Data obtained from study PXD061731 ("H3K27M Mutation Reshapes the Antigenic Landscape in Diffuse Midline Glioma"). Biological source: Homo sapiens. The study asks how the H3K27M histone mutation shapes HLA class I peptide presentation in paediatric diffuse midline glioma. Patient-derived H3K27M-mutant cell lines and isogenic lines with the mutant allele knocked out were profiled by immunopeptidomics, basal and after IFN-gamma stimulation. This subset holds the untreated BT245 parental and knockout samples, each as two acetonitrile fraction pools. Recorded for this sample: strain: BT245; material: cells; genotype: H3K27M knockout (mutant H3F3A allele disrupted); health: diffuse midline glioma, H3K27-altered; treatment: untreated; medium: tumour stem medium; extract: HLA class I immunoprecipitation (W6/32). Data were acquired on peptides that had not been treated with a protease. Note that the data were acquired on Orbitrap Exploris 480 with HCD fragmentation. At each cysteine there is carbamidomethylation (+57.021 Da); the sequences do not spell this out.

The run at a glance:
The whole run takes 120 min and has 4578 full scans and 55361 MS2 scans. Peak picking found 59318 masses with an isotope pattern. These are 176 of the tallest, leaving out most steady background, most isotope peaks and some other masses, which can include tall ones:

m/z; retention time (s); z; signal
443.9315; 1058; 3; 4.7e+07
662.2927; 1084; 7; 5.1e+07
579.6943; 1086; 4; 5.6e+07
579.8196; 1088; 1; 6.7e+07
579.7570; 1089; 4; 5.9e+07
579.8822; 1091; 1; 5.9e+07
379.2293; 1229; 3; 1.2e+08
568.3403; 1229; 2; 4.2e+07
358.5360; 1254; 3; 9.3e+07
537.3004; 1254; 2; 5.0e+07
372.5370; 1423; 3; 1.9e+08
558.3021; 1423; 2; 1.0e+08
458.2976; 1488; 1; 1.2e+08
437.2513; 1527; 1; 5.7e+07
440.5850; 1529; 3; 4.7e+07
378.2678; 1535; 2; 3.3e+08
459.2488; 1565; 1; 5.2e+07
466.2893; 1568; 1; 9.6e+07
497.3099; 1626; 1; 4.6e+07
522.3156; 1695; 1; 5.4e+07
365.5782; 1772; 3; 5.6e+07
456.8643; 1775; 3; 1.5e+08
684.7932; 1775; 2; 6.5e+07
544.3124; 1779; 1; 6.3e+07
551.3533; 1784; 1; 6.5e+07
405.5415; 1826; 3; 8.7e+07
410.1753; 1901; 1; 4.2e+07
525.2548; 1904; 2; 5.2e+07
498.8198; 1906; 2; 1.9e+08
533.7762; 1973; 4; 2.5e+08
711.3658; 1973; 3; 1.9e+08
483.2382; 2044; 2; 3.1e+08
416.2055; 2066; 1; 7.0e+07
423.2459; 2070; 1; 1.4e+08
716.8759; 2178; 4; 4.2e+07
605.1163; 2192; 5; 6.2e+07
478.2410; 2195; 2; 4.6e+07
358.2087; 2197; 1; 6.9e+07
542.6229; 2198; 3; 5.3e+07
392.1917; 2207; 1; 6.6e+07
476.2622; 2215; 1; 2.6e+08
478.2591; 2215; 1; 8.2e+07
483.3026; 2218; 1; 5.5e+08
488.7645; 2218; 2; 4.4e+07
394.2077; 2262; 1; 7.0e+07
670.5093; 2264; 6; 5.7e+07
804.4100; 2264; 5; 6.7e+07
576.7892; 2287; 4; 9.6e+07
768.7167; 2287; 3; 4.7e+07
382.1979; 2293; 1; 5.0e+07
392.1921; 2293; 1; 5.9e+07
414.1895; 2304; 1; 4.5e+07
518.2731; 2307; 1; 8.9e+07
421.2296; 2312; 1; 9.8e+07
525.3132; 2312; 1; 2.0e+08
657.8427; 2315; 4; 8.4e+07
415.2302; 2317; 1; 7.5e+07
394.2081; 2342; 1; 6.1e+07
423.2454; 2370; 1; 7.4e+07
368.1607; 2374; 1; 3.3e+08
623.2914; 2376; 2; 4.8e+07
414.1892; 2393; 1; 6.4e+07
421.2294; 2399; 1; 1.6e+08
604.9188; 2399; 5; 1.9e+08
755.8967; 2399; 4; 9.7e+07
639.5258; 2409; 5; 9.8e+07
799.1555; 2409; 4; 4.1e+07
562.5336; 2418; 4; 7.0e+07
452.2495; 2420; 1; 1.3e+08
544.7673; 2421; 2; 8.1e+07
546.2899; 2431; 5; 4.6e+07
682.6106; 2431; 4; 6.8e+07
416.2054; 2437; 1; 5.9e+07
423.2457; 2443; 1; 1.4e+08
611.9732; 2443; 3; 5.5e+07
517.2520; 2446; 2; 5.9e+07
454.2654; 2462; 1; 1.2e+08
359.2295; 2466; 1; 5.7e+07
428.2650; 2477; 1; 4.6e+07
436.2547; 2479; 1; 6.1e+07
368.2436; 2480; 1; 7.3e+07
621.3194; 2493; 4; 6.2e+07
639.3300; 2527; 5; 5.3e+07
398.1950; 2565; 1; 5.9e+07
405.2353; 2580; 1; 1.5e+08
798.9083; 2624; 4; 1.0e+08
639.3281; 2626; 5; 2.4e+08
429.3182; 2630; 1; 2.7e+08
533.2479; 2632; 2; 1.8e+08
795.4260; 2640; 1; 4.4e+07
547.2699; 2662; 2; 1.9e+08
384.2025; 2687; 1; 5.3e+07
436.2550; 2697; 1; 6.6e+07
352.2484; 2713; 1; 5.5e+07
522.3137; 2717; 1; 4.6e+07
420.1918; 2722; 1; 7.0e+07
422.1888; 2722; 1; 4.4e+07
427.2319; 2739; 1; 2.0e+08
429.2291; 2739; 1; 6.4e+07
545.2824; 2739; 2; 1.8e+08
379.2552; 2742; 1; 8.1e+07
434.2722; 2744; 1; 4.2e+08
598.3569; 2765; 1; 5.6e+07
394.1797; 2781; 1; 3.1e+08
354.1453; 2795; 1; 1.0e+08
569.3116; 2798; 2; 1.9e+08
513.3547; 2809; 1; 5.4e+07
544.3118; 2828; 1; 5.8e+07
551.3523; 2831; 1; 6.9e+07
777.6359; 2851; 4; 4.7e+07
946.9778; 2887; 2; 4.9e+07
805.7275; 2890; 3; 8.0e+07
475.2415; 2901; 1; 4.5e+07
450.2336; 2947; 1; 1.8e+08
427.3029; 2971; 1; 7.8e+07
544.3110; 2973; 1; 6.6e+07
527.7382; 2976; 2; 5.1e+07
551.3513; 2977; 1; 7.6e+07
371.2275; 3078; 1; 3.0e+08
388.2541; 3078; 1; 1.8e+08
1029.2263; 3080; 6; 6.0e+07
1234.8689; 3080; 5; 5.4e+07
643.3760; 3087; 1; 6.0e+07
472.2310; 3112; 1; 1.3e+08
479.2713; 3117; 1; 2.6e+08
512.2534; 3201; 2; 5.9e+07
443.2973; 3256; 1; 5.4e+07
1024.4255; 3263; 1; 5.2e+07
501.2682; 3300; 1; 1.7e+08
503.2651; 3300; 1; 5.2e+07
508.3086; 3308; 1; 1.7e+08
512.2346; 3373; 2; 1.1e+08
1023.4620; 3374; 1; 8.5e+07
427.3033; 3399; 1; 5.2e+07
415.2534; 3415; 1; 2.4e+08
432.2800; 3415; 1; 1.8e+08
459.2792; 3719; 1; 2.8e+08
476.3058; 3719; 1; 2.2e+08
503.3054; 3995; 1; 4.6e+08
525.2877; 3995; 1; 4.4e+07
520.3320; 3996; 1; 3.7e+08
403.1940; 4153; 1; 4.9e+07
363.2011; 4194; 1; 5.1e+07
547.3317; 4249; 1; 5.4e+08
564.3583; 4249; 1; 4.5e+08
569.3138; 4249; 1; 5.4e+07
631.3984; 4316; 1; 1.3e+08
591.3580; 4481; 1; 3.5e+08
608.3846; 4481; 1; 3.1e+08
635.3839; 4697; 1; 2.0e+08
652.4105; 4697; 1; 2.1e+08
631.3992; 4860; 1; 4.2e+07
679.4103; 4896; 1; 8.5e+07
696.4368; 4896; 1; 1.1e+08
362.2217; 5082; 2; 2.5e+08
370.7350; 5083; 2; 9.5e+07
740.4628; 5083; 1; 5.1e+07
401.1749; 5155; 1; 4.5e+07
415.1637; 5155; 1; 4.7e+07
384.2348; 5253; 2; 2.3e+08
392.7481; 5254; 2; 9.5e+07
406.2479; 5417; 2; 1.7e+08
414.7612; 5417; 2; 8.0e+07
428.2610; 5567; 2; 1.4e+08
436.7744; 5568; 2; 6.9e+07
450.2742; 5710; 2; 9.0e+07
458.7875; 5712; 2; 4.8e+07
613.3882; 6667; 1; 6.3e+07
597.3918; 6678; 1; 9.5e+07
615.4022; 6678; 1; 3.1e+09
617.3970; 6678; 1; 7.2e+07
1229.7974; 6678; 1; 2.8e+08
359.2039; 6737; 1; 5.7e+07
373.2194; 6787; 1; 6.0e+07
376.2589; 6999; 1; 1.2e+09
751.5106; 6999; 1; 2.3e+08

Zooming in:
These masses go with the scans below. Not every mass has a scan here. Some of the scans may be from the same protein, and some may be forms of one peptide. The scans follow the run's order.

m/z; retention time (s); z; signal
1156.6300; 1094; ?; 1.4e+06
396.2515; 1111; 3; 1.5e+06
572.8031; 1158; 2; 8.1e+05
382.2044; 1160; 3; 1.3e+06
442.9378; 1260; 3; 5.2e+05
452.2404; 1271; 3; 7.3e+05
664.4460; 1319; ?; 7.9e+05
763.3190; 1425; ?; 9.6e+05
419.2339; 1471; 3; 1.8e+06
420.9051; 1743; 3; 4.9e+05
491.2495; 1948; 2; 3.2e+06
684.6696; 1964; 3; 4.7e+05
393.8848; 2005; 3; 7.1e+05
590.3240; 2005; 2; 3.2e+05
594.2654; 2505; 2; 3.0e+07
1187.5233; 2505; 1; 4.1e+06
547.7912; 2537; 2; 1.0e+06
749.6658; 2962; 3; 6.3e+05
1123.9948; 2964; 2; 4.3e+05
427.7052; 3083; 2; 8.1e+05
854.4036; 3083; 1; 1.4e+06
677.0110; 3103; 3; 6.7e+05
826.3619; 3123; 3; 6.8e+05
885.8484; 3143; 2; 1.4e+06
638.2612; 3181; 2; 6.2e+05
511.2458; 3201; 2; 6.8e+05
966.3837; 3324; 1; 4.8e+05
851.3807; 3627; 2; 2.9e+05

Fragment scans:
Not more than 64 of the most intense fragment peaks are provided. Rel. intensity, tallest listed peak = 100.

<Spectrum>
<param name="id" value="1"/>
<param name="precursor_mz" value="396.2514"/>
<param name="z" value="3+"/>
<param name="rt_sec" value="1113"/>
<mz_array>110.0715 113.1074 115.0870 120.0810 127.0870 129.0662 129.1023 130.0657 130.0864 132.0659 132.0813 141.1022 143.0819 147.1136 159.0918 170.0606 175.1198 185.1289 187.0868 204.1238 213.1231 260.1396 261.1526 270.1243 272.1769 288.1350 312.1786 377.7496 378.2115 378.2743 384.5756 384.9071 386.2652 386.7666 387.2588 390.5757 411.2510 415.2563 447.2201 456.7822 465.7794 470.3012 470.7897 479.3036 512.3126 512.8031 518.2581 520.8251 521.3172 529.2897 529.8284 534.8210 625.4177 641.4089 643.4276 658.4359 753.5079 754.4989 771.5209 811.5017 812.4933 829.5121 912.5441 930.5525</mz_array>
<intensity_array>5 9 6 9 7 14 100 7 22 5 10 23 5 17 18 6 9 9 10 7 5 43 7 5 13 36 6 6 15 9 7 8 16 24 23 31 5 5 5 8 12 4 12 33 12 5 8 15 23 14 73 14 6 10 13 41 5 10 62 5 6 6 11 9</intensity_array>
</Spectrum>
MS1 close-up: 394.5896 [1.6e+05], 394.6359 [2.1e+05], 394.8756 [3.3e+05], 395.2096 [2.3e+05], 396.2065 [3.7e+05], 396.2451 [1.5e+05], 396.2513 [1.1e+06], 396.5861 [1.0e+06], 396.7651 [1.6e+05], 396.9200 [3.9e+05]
Ions assigned:
147.11 → y1
658.44 → y5
771.52 → y6
386.27 → y6 2+
479.30 → y7 2+
529.83 → y8 2+
520.83 → b8 2+
129.10 → y1-H2O
130.09 → y1-NH3
641.41 → y5-NH3
754.50 → y6-NH3
377.75 → y6-NH3 2+
470.79 → y7-NH3 2+
521.32 → y8-NH3 2+
213.12 → b2-NH3
512.31 → b8-NH3 2+
390.58 → precursor-NH3 3+
260.14 → internal TW-CO
270.12 → internal TW-H2O
288.14 → internal TW
159.09 → imm. W
What it could be:
* KTWIKRVQK - 0.99
Protein: Reticulocalbin-1 (RCN1, Q15293)

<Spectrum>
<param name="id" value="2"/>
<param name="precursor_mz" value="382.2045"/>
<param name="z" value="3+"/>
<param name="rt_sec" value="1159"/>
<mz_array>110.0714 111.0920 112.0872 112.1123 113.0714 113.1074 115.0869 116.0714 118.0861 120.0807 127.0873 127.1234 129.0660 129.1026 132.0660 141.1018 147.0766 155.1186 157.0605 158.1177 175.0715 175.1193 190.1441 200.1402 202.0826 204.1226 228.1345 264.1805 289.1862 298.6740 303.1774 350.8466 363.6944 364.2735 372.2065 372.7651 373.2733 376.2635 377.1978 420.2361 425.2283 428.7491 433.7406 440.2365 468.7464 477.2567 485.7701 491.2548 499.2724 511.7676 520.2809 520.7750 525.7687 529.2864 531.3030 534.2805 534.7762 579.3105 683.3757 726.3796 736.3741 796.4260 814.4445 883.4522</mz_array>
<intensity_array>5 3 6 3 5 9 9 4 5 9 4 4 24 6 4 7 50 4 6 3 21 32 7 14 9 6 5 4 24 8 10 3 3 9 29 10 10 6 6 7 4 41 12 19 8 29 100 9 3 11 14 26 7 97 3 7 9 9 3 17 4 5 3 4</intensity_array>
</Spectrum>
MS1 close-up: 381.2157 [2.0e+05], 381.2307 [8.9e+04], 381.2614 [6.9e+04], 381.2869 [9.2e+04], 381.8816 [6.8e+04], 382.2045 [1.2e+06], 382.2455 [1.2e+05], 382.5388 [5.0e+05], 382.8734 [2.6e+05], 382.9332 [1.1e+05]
Ions assigned:
175.12 → y1
303.18 → y2
440.24 → y3
298.67 → y4 2+
372.21 → y5 2+
428.75 → y6 2+
485.77 → y7 2+
529.29 → y8 2+
175.07 → b2
579.31 → y4-NH3
726.38 → y5-NH3
363.69 → y5-NH3 2+
420.24 → y6-NH3 2+
477.26 → y7-NH3 2+
520.28 → y8-H2O 2+
520.78 → y8-NH3 2+
157.06 → b2-H2O
147.08 → a2
200.14 → internal NL-CO
202.08 → internal SN
228.13 → internal NL
531.30 → internal NLFR
110.07 → imm. H
112.09 → imm. R-NH3
120.08 → imm. F
What it could be:
* SSNLFRHQR - 0.99
Protein: Zinc finger protein 24 (ZNF24, P17028)

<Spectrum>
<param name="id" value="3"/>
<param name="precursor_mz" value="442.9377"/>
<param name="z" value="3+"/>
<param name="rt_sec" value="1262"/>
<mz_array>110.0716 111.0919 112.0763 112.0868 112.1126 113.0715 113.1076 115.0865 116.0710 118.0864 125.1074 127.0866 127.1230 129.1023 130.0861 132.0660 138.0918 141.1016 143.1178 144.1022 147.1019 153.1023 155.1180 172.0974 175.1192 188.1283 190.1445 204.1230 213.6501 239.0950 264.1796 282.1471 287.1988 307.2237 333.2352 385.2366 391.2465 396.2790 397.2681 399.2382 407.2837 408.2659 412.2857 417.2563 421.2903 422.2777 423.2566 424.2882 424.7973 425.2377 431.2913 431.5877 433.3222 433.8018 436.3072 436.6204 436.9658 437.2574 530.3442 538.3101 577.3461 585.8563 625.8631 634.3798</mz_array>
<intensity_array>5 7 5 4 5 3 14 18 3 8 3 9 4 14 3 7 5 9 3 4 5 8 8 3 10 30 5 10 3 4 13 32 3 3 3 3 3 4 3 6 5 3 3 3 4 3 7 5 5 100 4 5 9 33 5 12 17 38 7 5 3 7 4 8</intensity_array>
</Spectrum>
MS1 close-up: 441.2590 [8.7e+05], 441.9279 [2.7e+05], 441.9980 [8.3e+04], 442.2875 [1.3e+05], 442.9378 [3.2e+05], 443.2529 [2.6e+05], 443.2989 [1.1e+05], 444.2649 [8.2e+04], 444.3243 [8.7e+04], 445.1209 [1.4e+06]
Ions assigned:
175.12 → y1
417.26 → y3
530.34 → y4
585.86 → y9 2+
213.65 → b3 2+
399.24 → b6 2+
577.35 → y9-NH3 2+
127.09 → b2-NH3 2+
538.31 → b4-NH3
437.26 → precursor-NH3 3+
112.09 → imm. R-NH3
What it could be:
* RIREIELKNR - 0.99
Protein: Serine/arginine-rich splicing factor 9 (SRSF9, Q13242)

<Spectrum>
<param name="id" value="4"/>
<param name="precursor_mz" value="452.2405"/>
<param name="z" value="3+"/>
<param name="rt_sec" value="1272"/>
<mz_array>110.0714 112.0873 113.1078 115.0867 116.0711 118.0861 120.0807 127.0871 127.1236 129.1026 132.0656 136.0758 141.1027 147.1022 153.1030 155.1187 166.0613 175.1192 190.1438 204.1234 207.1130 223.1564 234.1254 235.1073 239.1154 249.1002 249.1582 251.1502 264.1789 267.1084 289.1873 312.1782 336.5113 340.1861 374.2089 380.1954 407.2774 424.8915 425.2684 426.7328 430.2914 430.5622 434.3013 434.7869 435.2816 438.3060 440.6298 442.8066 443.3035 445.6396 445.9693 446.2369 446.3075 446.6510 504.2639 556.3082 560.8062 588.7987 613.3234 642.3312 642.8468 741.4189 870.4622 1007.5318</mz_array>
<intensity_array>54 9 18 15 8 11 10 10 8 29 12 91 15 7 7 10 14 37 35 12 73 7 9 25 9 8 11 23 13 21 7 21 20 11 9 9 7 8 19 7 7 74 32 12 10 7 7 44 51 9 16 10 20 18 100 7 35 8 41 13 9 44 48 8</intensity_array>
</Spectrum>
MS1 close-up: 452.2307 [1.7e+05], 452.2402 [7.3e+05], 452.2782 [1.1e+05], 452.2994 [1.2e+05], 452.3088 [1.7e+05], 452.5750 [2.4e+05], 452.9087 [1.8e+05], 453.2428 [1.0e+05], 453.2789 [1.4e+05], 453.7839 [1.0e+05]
Ions assigned:
175.12 → y1
312.18 → y2
556.31 → y4
613.32 → y5
741.42 → y6
870.46 → y7
504.26 → y8 2+
336.51 → y8 3+
560.81 → y9 2+
374.21 → y9 3+
235.11 → b2
426.73 → y7-H2O 2+
234.13 → b4-H2O 2+
207.11 → a2
446.24 → precursor-H2O 3+
223.16 → internal IH-CO
239.12 → internal HE-CO
249.10 → internal HE-H2O
251.15 → internal IH
267.11 → internal HE
380.20 → internal IHE
110.07 → imm. H
112.09 → imm. R-NH3
136.08 → imm. Y
What it could be:
* AYIHEKGMIHR - 0.99
Protein: eIF-2-alpha kinase GCN2 (EIF2AK4, Q9P2K8)

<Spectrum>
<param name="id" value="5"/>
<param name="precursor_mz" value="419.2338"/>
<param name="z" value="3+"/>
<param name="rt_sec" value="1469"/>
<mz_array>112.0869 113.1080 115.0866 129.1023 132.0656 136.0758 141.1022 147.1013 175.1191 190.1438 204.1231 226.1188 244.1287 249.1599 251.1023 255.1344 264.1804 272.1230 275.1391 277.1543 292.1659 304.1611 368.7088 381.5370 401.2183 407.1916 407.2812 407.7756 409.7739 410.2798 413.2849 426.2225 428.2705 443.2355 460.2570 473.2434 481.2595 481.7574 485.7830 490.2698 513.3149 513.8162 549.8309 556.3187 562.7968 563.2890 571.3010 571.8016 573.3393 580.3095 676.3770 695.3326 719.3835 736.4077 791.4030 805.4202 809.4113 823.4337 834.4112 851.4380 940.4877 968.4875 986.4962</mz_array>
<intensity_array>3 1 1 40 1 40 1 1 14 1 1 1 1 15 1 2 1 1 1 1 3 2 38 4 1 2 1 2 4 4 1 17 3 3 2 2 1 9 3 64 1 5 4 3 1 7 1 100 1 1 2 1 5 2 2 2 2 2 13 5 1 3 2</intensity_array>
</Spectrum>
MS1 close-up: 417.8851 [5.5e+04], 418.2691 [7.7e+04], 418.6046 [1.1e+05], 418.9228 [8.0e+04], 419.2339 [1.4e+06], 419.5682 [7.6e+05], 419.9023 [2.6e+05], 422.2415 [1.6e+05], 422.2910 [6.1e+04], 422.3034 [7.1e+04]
Ions assigned:
175.12 → y1
304.16 → y2
736.41 → y5
368.71 → y5 2+
851.44 → y6
426.22 → y6 2+
490.27 → y7 2+
571.80 → y8 2+
381.54 → y8 3+
277.15 → b2
443.24 → y3-NH3
556.32 → y4-NH3
719.38 → y5-NH3
834.41 → y6-NH3
481.26 → y7-H2O 2+
481.76 → y7-NH3 2+
562.80 → y8-H2O 2+
563.29 → y8-NH3 2+
249.16 → a2
244.13 → internal KD
292.17 → internal YK
407.19 → internal YKD
112.09 → imm. R-NH3
136.08 → imm. Y
What it could be:
* IYKDYIRER - 0.99
Protein: Bone morphogenetic protein 7 (BMP7, P18075)

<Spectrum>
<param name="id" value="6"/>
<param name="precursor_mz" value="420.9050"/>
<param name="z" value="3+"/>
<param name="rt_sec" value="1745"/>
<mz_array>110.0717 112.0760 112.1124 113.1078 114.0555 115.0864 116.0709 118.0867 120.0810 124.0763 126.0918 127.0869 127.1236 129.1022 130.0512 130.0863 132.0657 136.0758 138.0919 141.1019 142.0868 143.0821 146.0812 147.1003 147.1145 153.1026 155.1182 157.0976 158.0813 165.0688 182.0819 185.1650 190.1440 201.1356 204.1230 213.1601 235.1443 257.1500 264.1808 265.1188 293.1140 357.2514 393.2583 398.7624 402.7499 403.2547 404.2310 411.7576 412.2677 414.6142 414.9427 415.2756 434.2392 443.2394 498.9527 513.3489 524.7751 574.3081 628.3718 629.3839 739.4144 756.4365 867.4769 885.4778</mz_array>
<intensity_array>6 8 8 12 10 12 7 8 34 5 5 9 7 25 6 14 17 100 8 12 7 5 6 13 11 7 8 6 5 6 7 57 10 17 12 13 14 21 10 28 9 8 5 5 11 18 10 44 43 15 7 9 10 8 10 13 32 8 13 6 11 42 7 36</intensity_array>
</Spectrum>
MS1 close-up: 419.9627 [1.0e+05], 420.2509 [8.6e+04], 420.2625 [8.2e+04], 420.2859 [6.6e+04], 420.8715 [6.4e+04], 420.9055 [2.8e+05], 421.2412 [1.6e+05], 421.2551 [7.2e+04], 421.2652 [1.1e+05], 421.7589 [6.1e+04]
Ions assigned:
147.11 → y1
357.25 → y3
513.35 → y4
628.37 → y5
756.44 → y6
885.48 → y7
443.24 → y7 2+
524.78 → y8 2+
574.31 → y9 2+
213.16 → b2
129.10 → y1-H2O
130.09 → y1-NH3
739.41 → y6-NH3
867.48 → y7-H2O
434.24 → y7-H2O 2+
185.17 → a2
265.12 → internal YE-CO
293.11 → internal YE
136.08 → imm. Y
What it could be:
* LVYEQDRPLK - 0.99
Protein: Phosphatidylethanolamine-binding protein 1 (PEBP1, P30086)

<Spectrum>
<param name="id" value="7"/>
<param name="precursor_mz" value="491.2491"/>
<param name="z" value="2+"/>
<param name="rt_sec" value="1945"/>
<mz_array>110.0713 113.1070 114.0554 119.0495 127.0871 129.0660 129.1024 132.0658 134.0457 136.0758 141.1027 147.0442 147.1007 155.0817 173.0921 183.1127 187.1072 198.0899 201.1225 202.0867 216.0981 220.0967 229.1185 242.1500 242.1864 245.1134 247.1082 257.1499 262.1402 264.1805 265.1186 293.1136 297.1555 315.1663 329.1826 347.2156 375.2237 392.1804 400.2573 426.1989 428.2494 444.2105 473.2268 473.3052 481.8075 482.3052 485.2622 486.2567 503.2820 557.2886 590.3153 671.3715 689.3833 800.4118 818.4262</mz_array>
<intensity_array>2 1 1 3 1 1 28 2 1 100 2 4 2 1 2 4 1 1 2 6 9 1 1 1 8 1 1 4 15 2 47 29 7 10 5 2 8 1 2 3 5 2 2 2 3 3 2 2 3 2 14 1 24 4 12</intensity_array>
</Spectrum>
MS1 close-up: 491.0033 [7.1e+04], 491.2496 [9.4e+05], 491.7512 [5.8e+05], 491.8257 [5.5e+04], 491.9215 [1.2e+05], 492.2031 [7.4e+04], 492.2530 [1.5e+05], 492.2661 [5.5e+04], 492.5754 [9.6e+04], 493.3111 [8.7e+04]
Ions assigned:
134.05 → y1
262.14 → y2
375.22 → y3
503.28 → y4
590.32 → y5
689.38 → y6
818.43 → y7
293.11 → b2
392.18 → b3
245.11 → y2-NH3
486.26 → y4-NH3
671.37 → y6-H2O
800.41 → y7-H2O
265.12 → a2
187.11 → internal VS
201.12 → internal EV-CO
216.10 → internal SQ
229.12 → internal EV
242.15 → internal QL
242.19 → internal LK
297.16 → internal VSQ-H2O
315.17 → internal VSQ
329.18 → internal SQL
428.25 → internal VSQL
444.21 → internal EVSQ
136.08 → imm. Y
What it could be:
* YEVSQLKD - 0.99
Protein: Cytosolic non-specific dipeptidase (CNDP2, Q96KP4)

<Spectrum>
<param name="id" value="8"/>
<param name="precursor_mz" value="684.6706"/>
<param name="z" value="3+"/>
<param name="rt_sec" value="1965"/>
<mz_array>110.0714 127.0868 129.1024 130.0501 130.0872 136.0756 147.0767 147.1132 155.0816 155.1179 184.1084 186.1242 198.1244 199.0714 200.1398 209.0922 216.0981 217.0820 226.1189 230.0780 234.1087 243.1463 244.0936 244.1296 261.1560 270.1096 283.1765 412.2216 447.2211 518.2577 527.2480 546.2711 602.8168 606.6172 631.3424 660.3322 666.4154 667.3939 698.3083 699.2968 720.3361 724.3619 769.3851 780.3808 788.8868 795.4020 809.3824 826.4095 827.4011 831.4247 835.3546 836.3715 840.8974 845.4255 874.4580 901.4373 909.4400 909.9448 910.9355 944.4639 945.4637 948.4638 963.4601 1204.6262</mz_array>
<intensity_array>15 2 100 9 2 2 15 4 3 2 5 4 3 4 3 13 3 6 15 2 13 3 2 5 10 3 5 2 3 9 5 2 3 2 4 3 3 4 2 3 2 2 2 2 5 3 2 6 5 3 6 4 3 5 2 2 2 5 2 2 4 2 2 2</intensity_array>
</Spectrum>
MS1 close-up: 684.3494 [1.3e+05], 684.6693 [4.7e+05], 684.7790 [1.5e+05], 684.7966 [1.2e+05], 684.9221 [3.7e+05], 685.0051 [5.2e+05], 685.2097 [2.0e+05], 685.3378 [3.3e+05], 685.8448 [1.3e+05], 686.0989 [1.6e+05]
Ions assigned:
147.08 → y1
234.11 → y2
720.34 → b6
835.35 → b7
963.46 → b8
546.27 → b9 2+
1204.63 → b10
602.82 → b10 2+
724.36 → b12 2+
788.89 → b13 2+
845.43 → b14 2+
909.94 → b15 2+
130.05 → y1-NH3
216.10 → y2-H2O
217.08 → y2-NH3
780.38 → b13-NH3 2+
901.44 → b15-NH3 2+
944.46 → b16-H2O 2+
What it could be:
* FRTGEEDKKINEELESQ - 0.99
Protein: Small acidic protein (SMAP, O00193)

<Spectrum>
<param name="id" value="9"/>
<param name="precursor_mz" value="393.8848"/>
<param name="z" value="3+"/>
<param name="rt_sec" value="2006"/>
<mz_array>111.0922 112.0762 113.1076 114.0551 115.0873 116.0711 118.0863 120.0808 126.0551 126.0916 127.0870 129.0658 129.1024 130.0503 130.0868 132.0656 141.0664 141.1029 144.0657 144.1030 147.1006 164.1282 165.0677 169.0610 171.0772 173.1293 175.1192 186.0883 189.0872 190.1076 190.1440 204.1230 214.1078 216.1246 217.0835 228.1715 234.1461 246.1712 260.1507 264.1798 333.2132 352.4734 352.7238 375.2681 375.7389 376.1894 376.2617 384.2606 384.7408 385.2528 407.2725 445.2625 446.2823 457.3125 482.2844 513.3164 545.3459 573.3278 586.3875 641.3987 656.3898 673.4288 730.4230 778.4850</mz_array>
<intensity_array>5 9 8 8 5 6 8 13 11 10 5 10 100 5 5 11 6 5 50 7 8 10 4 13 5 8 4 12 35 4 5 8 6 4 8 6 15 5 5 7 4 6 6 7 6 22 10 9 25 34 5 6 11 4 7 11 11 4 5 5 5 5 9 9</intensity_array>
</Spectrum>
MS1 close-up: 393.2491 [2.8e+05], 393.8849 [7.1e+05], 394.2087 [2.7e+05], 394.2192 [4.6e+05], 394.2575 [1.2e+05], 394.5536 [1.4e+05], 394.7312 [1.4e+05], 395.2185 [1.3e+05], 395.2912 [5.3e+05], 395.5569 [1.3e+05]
Ions assigned:
234.15 → y2
333.21 → y3
778.49 → y7
482.28 → y9 2+
217.08 → b2
352.72 → y6-NH3 2+
445.26 → y8-NH3 2+
189.09 → a2
120.08 → imm. F
What it could be:
* DTGQGFKLVKS - 0.90
Protein: Transmembrane protein 168 (TMEM168, Q9H0V1)

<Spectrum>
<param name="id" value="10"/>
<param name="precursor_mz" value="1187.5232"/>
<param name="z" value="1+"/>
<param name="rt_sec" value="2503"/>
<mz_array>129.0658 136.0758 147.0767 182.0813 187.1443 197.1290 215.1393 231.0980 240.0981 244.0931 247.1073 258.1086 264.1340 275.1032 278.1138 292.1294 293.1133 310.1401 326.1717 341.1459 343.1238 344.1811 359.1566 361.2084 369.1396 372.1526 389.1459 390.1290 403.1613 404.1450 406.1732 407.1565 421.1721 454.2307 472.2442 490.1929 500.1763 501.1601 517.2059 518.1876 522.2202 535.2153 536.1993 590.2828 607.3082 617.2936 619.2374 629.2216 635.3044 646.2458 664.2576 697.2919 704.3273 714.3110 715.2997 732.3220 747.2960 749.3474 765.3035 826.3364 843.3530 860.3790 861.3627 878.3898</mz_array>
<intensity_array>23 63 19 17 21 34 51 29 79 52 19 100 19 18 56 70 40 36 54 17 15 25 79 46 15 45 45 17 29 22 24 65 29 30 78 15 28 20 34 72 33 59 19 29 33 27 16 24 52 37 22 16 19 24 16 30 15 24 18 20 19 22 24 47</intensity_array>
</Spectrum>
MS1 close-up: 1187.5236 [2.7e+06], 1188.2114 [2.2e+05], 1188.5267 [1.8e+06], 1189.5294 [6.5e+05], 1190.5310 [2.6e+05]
Ions assigned:
182.08 → y1
310.14 → y2
215.14 → b2
344.18 → b3
472.24 → b4
635.30 → b5
749.35 → b6
878.39 → b7
292.13 → y2-H2O
421.17 → y3-H2O
535.22 → y4-H2O
536.20 → y4-NH3
826.34 → y6-H2O
454.23 → b4-H2O
617.29 → b5-H2O
732.32 → b6-NH3
860.38 → b7-H2O
861.36 → b7-NH3
187.14 → a2
607.31 → a5
341.15 → internal TEQ-H2O
359.16 → internal TEQ
372.15 → internal NEQ
389.15 → internal YNE-H2O
406.17 → internal QYN
407.16 → internal YNE
522.22 → internal TEQY
136.08 → imm. Y
What it could be:
* LTEQYNEQY - 0.99
Protein: RNA-binding protein 4 (RBM4, Q9BWF3)

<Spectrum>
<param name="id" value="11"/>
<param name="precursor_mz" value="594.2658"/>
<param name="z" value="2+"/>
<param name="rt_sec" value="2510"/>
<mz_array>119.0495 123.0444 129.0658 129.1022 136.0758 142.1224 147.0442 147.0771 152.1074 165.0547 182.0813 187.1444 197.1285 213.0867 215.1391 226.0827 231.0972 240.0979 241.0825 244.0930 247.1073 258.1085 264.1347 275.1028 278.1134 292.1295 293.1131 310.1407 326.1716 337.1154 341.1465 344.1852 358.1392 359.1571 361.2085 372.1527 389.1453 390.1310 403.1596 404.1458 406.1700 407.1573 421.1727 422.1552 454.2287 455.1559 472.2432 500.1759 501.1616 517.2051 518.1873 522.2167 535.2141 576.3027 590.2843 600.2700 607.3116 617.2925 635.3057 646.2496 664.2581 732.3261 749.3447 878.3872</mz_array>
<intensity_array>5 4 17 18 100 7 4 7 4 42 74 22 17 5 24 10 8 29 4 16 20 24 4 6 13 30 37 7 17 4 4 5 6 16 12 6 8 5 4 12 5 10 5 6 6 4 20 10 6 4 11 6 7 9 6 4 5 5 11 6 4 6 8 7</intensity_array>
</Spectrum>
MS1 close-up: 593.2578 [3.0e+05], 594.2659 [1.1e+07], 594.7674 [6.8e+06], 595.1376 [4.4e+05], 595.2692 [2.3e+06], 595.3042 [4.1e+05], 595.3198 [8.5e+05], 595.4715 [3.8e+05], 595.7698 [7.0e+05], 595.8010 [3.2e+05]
The same neutral mass as scan 10, in a different charge state and at about the same time. Shared peaks include scan 10's b2, b3, b4, b5, b6, b7, y1 and y2.
Ions assigned:
182.08 → y1
310.14 → y2
215.14 → b2
344.19 → b3
472.24 → b4
635.31 → b5
749.34 → b6
878.39 → b7
292.13 → y2-H2O
293.11 → y2-NH3
421.17 → y3-H2O
422.16 → y3-NH3
535.21 → y4-H2O
197.13 → b2-H2O
326.17 → b3-H2O
454.23 → b4-H2O
617.29 → b5-H2O
732.33 → b6-NH3
187.14 → a2
607.31 → a5
213.09 → internal TE-H2O
226.08 → internal NE-H2O
231.10 → internal TE
240.10 → internal EQ-H2O
244.09 → internal NE
258.11 → internal EQ
278.11 → internal YN
341.15 → internal TEQ-H2O
359.16 → internal TEQ
372.15 → internal NEQ
389.15 → internal YNE-H2O
406.17 → internal QYN
407.16 → internal YNE
522.22 → internal TEQY
136.08 → imm. Y
What it could be:
* LTEQYNEQY - 0.99
Protein: RNA-binding protein 4 (RBM4, Q9BWF3)

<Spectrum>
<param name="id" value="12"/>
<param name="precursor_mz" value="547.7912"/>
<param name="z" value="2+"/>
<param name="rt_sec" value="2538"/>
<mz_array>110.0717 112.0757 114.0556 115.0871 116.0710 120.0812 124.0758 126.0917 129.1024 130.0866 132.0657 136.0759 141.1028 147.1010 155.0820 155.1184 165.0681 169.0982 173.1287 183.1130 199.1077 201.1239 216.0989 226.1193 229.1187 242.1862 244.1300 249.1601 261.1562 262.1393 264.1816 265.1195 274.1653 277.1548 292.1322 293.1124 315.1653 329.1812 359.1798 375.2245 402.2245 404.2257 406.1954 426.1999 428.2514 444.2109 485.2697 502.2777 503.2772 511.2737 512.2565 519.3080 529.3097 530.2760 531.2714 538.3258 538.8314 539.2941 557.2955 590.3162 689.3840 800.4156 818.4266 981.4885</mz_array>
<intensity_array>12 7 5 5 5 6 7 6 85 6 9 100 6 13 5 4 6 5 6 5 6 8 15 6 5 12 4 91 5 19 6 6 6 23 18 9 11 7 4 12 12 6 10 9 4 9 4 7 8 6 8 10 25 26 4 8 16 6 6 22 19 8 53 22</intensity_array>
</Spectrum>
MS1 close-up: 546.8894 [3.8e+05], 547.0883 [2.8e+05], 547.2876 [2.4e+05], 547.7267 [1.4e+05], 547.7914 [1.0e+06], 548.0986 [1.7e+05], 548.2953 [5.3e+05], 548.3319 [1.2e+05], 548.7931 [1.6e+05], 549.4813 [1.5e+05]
Relative to scan 7, this peptide measures about 113.08 Da heavier. The peaks in common include that scan's y2, y3, y4, y5, y6 and y7. Moved by the same mass: that scan's b2 to 406.20 (b3 here).
Ions assigned:
262.14 → y2
375.22 → y3
503.28 → y4
590.32 → y5
689.38 → y6
818.43 → y7
981.49 → y8
277.15 → b2
406.20 → b3
244.13 → y2-H2O
485.27 → y4-H2O
800.42 → y7-H2O
249.16 → a2
201.12 → internal EV-CO
216.10 → internal SQ
229.12 → internal EV
242.19 → internal LK
265.12 → internal YE-CO
293.11 → internal YE
315.17 → internal VSQ
329.18 → internal SQL
428.25 → internal VSQL
444.21 → internal EVSQ
136.08 → imm. Y
What it could be:
* LYEVSQLKD - 0.99
Protein: Cytosolic non-specific dipeptidase (CNDP2, Q96KP4)

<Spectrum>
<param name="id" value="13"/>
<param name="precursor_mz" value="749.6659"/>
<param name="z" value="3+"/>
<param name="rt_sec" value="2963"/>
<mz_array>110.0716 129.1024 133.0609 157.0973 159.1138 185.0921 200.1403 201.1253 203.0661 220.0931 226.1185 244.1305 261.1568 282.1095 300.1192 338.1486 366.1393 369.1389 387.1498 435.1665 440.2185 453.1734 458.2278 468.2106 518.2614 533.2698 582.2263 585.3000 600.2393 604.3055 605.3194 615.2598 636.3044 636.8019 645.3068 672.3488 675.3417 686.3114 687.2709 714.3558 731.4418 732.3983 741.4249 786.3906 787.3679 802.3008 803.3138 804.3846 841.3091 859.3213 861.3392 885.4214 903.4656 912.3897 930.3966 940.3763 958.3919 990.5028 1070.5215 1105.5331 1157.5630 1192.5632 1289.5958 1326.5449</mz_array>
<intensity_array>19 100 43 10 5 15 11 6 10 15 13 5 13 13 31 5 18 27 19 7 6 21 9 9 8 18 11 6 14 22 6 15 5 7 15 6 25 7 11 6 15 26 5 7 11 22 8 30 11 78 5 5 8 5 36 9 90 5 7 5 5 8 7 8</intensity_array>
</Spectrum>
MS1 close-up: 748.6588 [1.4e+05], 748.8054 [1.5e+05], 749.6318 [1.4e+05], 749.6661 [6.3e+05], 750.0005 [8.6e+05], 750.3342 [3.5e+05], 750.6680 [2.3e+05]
Ions assigned:
133.06 → y1
220.09 → y2
533.27 → y5
604.31 → y6
675.34 → y7
804.38 → y8
1289.60 → y13
645.31 → y13 2+
366.14 → b3
453.17 → b4
600.24 → b5
687.27 → b6
802.30 → b7
859.32 → b8
958.39 → b9
203.07 → y2-NH3
787.37 → y8-NH3
636.30 → y13-H2O 2+
435.17 → b4-H2O
582.23 → b5-H2O
841.31 → b8-H2O
940.38 → b9-H2O
338.15 → a3
930.40 → a9
129.10 → internal GV-CO
157.10 → internal GV
185.09 → internal PS
200.14 → internal AK
282.11 → internal PSD-H2O
300.12 → internal PSD
387.15 → internal PSDS
615.26 → internal PSDSVE
110.07 → imm. H
636.80 → y13-H2O 2+ M+1
What it could be:
* [Acetyl]-ADHSFSDGVPSDSVEAAKNASN - 0.99
Protein: Nucleosome assembly protein 1-like 4 (NAP1L4, Q99733)

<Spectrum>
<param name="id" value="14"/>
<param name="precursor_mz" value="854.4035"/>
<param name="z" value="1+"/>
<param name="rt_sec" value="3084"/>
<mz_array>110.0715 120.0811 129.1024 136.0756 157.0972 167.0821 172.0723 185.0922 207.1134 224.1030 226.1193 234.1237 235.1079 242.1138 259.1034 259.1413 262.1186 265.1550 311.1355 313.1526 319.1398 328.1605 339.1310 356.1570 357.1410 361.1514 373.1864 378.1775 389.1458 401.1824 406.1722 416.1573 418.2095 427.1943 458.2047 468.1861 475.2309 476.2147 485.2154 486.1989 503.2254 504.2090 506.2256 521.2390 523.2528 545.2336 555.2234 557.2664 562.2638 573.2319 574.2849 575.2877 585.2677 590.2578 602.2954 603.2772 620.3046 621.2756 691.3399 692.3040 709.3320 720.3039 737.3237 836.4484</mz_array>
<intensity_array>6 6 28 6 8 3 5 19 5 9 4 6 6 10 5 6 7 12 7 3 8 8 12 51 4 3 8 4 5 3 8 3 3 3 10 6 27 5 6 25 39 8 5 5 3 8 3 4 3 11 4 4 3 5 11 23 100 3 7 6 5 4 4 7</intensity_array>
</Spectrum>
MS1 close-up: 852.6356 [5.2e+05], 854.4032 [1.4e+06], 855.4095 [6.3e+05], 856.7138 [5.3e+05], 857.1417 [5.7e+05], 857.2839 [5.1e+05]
Ions assigned:
265.16 → y2
523.25 → y5
620.30 → y6
691.34 → y7
235.11 → b2
476.21 → b5
590.26 → b6
737.32 → b7
418.21 → y4-H2O
506.23 → y5-NH3
602.30 → y6-H2O
603.28 → y6-NH3
401.18 → b4-H2O
458.20 → b5-H2O
573.23 → b6-NH3
720.30 → b7-NH3
207.11 → a2
562.26 → a6
709.33 → a7
224.10 → internal PSG-H2O
242.11 → internal PSG
259.10 → internal SGN
313.15 → internal APSG
319.14 → internal GNF
356.16 → internal PSGN
406.17 → internal SGNF
503.23 → internal PSGNF
120.08 → imm. F
136.08 → imm. Y
What it could be:
* YAPSGNFV - 0.95
Protein: Guanine nucleotide-binding protein G(I)/G(S)/G(T) subunit beta-2 (GNB2, P62879) (or a close relative)

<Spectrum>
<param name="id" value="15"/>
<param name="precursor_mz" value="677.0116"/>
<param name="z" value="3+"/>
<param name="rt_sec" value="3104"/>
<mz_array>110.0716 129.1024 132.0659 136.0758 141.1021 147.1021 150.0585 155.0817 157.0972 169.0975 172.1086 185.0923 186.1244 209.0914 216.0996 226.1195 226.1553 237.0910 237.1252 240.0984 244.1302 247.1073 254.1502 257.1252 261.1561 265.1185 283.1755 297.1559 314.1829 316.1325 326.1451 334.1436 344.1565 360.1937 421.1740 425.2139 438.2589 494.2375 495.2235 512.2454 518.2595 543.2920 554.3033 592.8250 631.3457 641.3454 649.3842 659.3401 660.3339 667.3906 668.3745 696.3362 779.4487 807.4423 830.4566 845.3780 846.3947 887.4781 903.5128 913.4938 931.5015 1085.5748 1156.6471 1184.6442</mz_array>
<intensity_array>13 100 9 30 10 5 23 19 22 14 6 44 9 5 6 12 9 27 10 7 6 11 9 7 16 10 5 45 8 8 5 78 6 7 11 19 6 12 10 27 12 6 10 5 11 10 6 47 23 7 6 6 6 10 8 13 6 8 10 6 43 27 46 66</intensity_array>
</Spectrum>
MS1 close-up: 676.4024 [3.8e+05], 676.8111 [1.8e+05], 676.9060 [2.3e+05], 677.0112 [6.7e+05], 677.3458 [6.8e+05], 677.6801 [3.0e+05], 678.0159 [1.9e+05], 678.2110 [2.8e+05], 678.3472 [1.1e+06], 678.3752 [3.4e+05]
Ions assigned:
150.06 → y1
237.09 → y2
334.14 → y3
421.17 → y4
845.38 → y8
265.12 → b2
830.46 → b7
931.50 → b8
1085.57 → b10
543.29 → b10 2+
1184.64 → b11
592.83 → b11 2+
641.35 → b12 2+
316.13 → y3-H2O
247.11 → b2-H2O
360.19 → b3-H2O
913.49 → b8-H2O
237.13 → a2
1156.65 → a11
254.15 → internal PGV
297.16 → internal PAQ
326.15 → internal QQS-H2O
344.16 → internal QQS
425.21 → internal PAQQ
512.25 → internal PAQQS
554.30 → internal PRQAT
136.08 → imm. Y
What it could be:
* YTLPRQATPGVPAQQSPSM - 0.99
Protein: Lysine-specific histone demethylase 1A (KDM1A, O60341)

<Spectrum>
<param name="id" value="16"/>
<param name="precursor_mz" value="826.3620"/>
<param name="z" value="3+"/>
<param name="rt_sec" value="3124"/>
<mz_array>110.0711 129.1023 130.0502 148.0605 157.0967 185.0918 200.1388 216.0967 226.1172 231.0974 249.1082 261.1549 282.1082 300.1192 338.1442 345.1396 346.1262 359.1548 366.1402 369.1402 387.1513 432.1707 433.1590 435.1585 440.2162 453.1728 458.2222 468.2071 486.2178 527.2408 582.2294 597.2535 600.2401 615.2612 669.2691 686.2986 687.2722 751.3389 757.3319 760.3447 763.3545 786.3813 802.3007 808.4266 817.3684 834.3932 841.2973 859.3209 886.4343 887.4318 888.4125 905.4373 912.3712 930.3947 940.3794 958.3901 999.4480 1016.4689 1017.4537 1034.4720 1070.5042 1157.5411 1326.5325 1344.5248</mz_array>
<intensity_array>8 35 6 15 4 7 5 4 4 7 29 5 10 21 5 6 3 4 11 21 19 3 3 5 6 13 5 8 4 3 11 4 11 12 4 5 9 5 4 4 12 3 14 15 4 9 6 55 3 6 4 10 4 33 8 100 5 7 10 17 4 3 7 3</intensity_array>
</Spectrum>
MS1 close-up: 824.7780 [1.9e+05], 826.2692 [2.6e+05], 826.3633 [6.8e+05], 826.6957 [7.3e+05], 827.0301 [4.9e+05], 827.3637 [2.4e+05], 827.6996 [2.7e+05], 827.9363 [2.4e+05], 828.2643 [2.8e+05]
Relative to scan 13, this peptide measures about 230.09 Da heavier. Recurring here: scan 13's b3, b4, b5, b6, b7, b8 and b9. Shifted by that mass, divided by the ion's charge: scan 13's y5 to 763.35 (y7 here), y6 to 834.39 (y8 here), y7 to 905.44 (y9 here), y8 to 1034.47 (y10 here), y13 2+ to 760.34 (y15 2+ here).
Ions assigned:
148.06 → y1
249.11 → y2
763.35 → y7
834.39 → y8
905.44 → y9
1034.47 → y10
760.34 → y15 2+
366.14 → b3
453.17 → b4
600.24 → b5
687.27 → b6
802.30 → b7
859.32 → b8
958.39 → b9
1344.52 → b13
130.05 → y1-H2O
231.10 → y2-H2O
345.14 → y3-H2O
346.13 → y3-NH3
432.17 → y4-H2O
433.16 → y4-NH3
817.37 → y8-NH3
888.41 → y9-NH3
1016.47 → y10-H2O
1017.45 → y10-NH3
751.34 → y15-H2O 2+
435.16 → b4-H2O
582.23 → b5-H2O
669.27 → b6-H2O
940.38 → b9-H2O
1326.53 → b13-H2O
338.14 → a3
930.39 → a9
129.10 → internal GV-CO
157.10 → internal GV
185.09 → internal PS
200.14 → internal AK
216.10 → internal NT
282.11 → internal PSD-H2O
300.12 → internal PSD
359.15 → internal SDGV
387.15 → internal PSDS
486.22 → internal PSDSV
615.26 → internal PSDSVE
110.07 → imm. H
What it could be:
* [Acetyl]-ADHSFSDGVPSDSVEAAKNASNTE - 0.99
Protein: Nucleosome assembly protein 1-like 4 (NAP1L4, Q99733)

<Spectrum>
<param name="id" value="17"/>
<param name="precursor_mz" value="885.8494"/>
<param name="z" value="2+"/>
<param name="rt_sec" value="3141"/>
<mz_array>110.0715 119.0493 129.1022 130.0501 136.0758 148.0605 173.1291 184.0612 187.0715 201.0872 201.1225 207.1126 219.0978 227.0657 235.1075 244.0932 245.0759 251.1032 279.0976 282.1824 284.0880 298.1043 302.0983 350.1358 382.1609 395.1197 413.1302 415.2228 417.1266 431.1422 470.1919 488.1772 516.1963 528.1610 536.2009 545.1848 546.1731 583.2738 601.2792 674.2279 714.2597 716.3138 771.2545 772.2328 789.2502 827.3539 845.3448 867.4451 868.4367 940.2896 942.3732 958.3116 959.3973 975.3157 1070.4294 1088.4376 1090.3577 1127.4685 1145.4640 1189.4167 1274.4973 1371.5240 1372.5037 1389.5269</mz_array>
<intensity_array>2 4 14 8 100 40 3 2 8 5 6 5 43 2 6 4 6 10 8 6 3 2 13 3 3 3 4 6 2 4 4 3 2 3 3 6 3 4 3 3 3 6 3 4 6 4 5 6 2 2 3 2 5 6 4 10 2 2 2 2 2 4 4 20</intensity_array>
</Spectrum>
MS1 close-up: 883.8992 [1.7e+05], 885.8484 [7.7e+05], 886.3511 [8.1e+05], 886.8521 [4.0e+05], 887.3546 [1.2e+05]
Ions assigned:
148.06 → y1
219.10 → y2
382.16 → y3
201.12 → b2
415.22 → b4
601.28 → b6
716.31 → b7
845.34 → b8
959.40 → b9
1088.44 → b10
1145.46 → b11
1274.50 → b12
1389.53 → b13
130.05 → y1-H2O
201.09 → y2-H2O
282.18 → b3-H2O
583.27 → b6-H2O
827.35 → b8-H2O
942.37 → b9-NH3
1070.43 → b10-H2O
1127.47 → b11-H2O
1371.52 → b13-H2O
1372.50 → b13-NH3
173.13 → a2
187.07 → internal GE
207.11 → internal YA-CO
227.07 → internal ED-H2O
235.11 → internal YA
244.09 → internal EN
245.08 → internal ED
251.10 → internal DY-CO
279.10 → internal DY
284.09 → internal DGE-H2O
302.10 → internal DGE
350.14 → internal DYA
417.13 → internal DGED
431.14 → internal GEDE
136.08 → imm. Y
What it could be:
* LSVDGEDENEGEDYAE - 0.99
Protein: Eukaryotic translation initiation factor 4B (EIF4B, P23588)

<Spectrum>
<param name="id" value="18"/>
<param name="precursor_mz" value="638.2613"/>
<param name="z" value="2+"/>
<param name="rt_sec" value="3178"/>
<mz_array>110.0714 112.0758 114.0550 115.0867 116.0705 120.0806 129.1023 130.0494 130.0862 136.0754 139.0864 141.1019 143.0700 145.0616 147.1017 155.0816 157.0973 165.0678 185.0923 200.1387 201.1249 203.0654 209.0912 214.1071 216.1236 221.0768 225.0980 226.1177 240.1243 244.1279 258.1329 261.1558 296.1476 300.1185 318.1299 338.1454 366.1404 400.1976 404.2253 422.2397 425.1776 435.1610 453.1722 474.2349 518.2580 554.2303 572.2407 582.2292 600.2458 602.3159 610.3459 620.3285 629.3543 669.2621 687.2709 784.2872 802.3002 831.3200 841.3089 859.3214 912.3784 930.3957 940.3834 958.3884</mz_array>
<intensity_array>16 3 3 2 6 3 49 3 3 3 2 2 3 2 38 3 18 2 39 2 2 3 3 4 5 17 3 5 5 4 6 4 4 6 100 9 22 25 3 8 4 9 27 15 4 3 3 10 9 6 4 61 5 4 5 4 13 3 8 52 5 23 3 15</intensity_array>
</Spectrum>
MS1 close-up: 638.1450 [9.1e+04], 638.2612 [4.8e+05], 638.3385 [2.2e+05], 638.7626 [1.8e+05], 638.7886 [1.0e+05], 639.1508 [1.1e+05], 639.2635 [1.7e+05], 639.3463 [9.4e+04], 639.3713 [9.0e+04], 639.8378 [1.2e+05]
Against scan 13, the neutral mass is about 971.47 Da lighter. The peaks in common include scan 13's b3, b4, b5, b6, b7, b8 and b9. Shifted by that mass: scan 13's y13 to 318.13 (y3 here).
Ions assigned:
221.08 → y2
318.13 → y3
114.06 → b1
366.14 → b3
453.17 → b4
600.25 → b5
687.27 → b6
802.30 → b7
859.32 → b8
958.39 → b9
203.07 → y2-H2O
300.12 → y3-H2O
435.16 → b4-H2O
582.23 → b5-H2O
669.26 → b6-H2O
784.29 → b7-H2O
841.31 → b8-H2O
940.38 → b9-H2O
338.15 → a3
425.18 → a4
930.40 → a9
129.10 → internal GV-CO
157.10 → internal GV
185.09 → internal PS
225.10 → internal HS
110.07 → imm. H
120.08 → imm. F
What it could be:
* [Acetyl]-ADHSFSDGVPSD - 0.99
Protein: Nucleosome assembly protein 1-like 4 (NAP1L4, Q99733)

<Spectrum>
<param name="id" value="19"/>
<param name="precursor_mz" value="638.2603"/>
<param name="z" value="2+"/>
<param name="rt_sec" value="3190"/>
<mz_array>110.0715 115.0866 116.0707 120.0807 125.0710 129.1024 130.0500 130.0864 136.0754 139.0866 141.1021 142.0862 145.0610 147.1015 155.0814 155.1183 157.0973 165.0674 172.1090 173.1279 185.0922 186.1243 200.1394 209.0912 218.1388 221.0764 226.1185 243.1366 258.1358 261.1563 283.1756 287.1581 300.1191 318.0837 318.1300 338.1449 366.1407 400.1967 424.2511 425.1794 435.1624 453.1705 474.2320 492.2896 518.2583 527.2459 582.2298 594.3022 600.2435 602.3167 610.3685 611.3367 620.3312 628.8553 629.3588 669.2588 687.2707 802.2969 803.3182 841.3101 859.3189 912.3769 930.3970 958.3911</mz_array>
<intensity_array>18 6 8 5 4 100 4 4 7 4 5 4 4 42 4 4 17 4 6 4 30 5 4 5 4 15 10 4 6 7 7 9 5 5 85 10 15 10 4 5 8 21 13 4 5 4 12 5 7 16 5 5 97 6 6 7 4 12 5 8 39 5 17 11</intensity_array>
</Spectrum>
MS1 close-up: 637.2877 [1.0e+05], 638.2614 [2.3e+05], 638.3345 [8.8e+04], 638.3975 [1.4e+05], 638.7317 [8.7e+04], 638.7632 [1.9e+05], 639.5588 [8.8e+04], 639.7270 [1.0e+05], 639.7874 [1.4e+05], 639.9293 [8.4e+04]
Same precursor as scan 18 and at about the same time. The peaks in common include that scan's b4, b5, b6, b7, b8, b9, y2 and y3.
Ions assigned:
221.08 → y2
318.13 → y3
366.14 → b3
453.17 → b4
600.24 → b5
687.27 → b6
802.30 → b7
859.32 → b8
958.39 → b9
300.12 → y3-H2O
435.16 → b4-H2O
582.23 → b5-H2O
669.26 → b6-H2O
841.31 → b8-H2O
338.14 → a3
425.18 → a4
930.40 → a9
110.07 → imm. H
120.08 → imm. F
What it could be:
* [Acetyl]-ADHSFSDGVPSD - 0.99
Protein: Nucleosome assembly protein 1-like 4 (NAP1L4, Q99733)

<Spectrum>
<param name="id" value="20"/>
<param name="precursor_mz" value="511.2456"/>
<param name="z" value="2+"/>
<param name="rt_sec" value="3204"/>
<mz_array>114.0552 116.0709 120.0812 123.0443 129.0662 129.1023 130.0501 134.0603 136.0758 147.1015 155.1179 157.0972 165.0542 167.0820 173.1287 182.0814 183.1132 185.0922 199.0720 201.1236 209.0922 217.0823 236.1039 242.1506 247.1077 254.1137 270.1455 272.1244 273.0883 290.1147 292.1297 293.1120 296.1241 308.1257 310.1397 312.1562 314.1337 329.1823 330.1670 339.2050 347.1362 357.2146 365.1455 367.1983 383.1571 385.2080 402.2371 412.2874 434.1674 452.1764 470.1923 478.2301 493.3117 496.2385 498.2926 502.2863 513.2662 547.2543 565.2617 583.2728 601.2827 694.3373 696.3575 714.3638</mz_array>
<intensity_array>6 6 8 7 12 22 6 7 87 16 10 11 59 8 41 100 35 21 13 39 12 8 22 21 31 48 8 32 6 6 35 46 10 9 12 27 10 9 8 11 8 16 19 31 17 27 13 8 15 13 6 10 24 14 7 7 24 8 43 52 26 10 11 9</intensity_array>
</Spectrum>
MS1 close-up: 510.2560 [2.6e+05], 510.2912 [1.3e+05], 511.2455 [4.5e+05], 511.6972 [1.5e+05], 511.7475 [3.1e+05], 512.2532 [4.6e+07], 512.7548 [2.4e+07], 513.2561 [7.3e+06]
Ions assigned:
182.08 → y1
217.08 → b2
330.17 → b3
199.07 → b2-H2O
312.16 → b3-H2O
136.08 → imm. Y
What it could be:
* ESLQPLGDY - 0.45
Protein: C-Jun-amino-terminal kinase-interacting protein 3 (MAPK8IP3, Q9UPT6), if the peptide is right

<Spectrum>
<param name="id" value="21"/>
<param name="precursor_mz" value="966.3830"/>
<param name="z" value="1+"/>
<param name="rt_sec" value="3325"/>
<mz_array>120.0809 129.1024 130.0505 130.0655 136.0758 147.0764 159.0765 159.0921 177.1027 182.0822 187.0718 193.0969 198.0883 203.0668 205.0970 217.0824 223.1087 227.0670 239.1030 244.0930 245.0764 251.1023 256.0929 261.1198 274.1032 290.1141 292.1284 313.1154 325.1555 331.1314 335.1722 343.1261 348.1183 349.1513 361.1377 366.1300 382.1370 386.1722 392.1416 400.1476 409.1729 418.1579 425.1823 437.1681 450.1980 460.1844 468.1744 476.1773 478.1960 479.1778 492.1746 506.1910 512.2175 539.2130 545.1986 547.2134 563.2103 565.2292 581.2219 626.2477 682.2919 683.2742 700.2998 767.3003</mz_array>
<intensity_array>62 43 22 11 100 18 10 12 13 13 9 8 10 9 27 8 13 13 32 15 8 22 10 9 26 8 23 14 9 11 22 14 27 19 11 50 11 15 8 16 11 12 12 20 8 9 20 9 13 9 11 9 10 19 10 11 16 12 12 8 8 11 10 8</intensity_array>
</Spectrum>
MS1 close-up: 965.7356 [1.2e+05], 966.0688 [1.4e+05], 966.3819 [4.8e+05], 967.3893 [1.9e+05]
Ions assigned:
182.08 → y1
239.10 → y2
386.17 → y3
251.10 → b2
366.13 → b3
437.17 → b4
581.22 → b6
425.18 → y4-H2O
512.22 → y5-H2O
506.19 → b5-H2O
563.21 → b6-H2O
767.30 → b8-H2O
223.11 → a2
409.17 → a4
256.09 → internal SDA-H2O
274.10 → internal SDA
292.13 → internal SGF
349.15 → internal SGFG
361.14 → internal SDAS
120.08 → imm. F
136.08 → imm. Y
What it could be:
* YSDASGFGY - 0.99
Protein: Latent-transforming growth factor beta-binding protein 4 (LTBP4, Q8N2S1)

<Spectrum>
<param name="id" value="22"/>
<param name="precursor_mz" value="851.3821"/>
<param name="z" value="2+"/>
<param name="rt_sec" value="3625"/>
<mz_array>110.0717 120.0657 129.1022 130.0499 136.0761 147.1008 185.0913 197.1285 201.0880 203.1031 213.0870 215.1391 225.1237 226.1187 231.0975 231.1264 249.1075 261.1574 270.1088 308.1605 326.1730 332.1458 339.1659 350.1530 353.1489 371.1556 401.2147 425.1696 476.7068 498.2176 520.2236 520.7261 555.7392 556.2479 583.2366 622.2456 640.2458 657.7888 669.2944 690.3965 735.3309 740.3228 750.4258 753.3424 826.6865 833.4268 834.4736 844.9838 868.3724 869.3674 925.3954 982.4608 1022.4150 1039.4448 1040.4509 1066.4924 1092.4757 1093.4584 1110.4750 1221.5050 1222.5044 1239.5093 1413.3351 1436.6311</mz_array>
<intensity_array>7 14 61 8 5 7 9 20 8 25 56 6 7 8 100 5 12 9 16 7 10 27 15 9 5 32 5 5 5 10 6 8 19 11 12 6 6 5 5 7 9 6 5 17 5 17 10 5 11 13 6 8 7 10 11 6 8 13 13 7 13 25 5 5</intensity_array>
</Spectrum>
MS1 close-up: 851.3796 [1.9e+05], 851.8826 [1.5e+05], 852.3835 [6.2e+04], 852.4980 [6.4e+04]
Ions assigned:
120.07 → y1
249.11 → y2
350.15 → y3
371.16 → b4
583.24 → b6
640.25 → b7
753.34 → b8
868.37 → b9
925.40 → b10
1039.44 → b11
1110.48 → b12
1239.51 → b13
231.10 → y2-H2O
332.15 → y3-H2O
353.15 → b4-H2O
622.25 → b7-H2O
735.33 → b8-H2O
1022.42 → b11-NH3
1092.48 → b12-H2O
1093.46 → b12-NH3
1221.51 → b13-H2O
1222.50 → b13-NH3
1436.63 → b15-NH3
185.09 → internal PD-CO
197.13 → internal LT-H2O
201.09 → internal AE
213.09 → internal PD
215.14 → internal LT
270.11 → internal GPD
425.17 → internal PDPD
498.22 → internal PDGLD
1040.45 → b11 M+1
What it could be:
* TGPDPDGLDGNAELTET - 0.99
Protein: Fibroblast growth factor-binding protein 3 (FGFBP3, Q8TAT2)

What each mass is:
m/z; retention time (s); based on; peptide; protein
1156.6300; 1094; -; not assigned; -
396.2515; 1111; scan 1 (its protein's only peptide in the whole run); KTWIKRVQK; RCN1 (rests on one peptide)
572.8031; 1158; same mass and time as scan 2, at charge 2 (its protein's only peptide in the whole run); SSNLFRHQR; ZNF24 (rests on one peptide)
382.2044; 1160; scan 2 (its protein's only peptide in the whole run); SSNLFRHQR; ZNF24 (rests on one peptide)
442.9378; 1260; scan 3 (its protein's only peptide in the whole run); RIREIELKNR; SRSF9 (rests on one peptide)
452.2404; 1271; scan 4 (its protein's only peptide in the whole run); AYIHEKGMIHR; EIF2AK4 (rests on one peptide)
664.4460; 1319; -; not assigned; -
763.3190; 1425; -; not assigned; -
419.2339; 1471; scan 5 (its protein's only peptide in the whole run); IYKDYIRER; BMP7 (rests on one peptide)
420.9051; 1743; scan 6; LVYEQDRPLK; PEBP1
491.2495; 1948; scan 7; YEVSQLKD; CNDP2
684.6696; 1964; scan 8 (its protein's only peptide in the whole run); FRTGEEDKKINEELESQ; SMAP (rests on one peptide)
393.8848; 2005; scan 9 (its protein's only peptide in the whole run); DTGQGFKLVKS; TMEM168 (rests on one peptide)
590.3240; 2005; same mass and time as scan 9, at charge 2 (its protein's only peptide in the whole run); DTGQGFKLVKS; TMEM168 (rests on one peptide)
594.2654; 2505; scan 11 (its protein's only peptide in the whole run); LTEQYNEQY; RBM4 (rests on one peptide)
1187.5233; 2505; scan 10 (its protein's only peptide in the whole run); LTEQYNEQY; RBM4 (rests on one peptide)
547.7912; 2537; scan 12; LYEVSQLKD; CNDP2
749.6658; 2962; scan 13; [Acetyl]-ADHSFSDGVPSDSVEAAKNASN; NAP1L4
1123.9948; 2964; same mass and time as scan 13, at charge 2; [Acetyl]-ADHSFSDGVPSDSVEAAKNASN; NAP1L4
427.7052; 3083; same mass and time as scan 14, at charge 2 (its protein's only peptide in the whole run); YAPSGNFV; GNB2 (or a close relative) (rests on one peptide)
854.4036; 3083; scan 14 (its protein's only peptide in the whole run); YAPSGNFV; GNB2 (or a close relative) (rests on one peptide)
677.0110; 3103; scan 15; YTLPRQATPGVPAQQSPSM; KDM1A
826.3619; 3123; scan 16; [Acetyl]-ADHSFSDGVPSDSVEAAKNASNTE; NAP1L4
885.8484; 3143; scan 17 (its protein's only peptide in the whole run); LSVDGEDENEGEDYAE; EIF4B (rests on one peptide)
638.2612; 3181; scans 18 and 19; [Acetyl]-ADHSFSDGVPSD; NAP1L4
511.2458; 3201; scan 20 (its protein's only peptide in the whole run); ESLQPLGDY (only a guess); MAPK8IP3, if the peptide is right (rests on one peptide)
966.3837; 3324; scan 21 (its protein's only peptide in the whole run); YSDASGFGY; LTBP4 (rests on one peptide)
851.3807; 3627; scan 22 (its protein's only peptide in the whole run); TGPDPDGLDGNAELTET; FGFBP3 (rests on one peptide)

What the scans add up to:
- Scans 7 and 12: 2 peptides of Cytosolic non-specific dipeptidase (CNDP2, Q96KP4). These scans cover residues 467-475 of its 475 residues.
- Scans 13, 16, 18 and 19: 3 peptides of Nucleosome assembly protein 1-like 4 (NAP1L4, Q99733). These scans cover residues 2-25 of its 375 residues.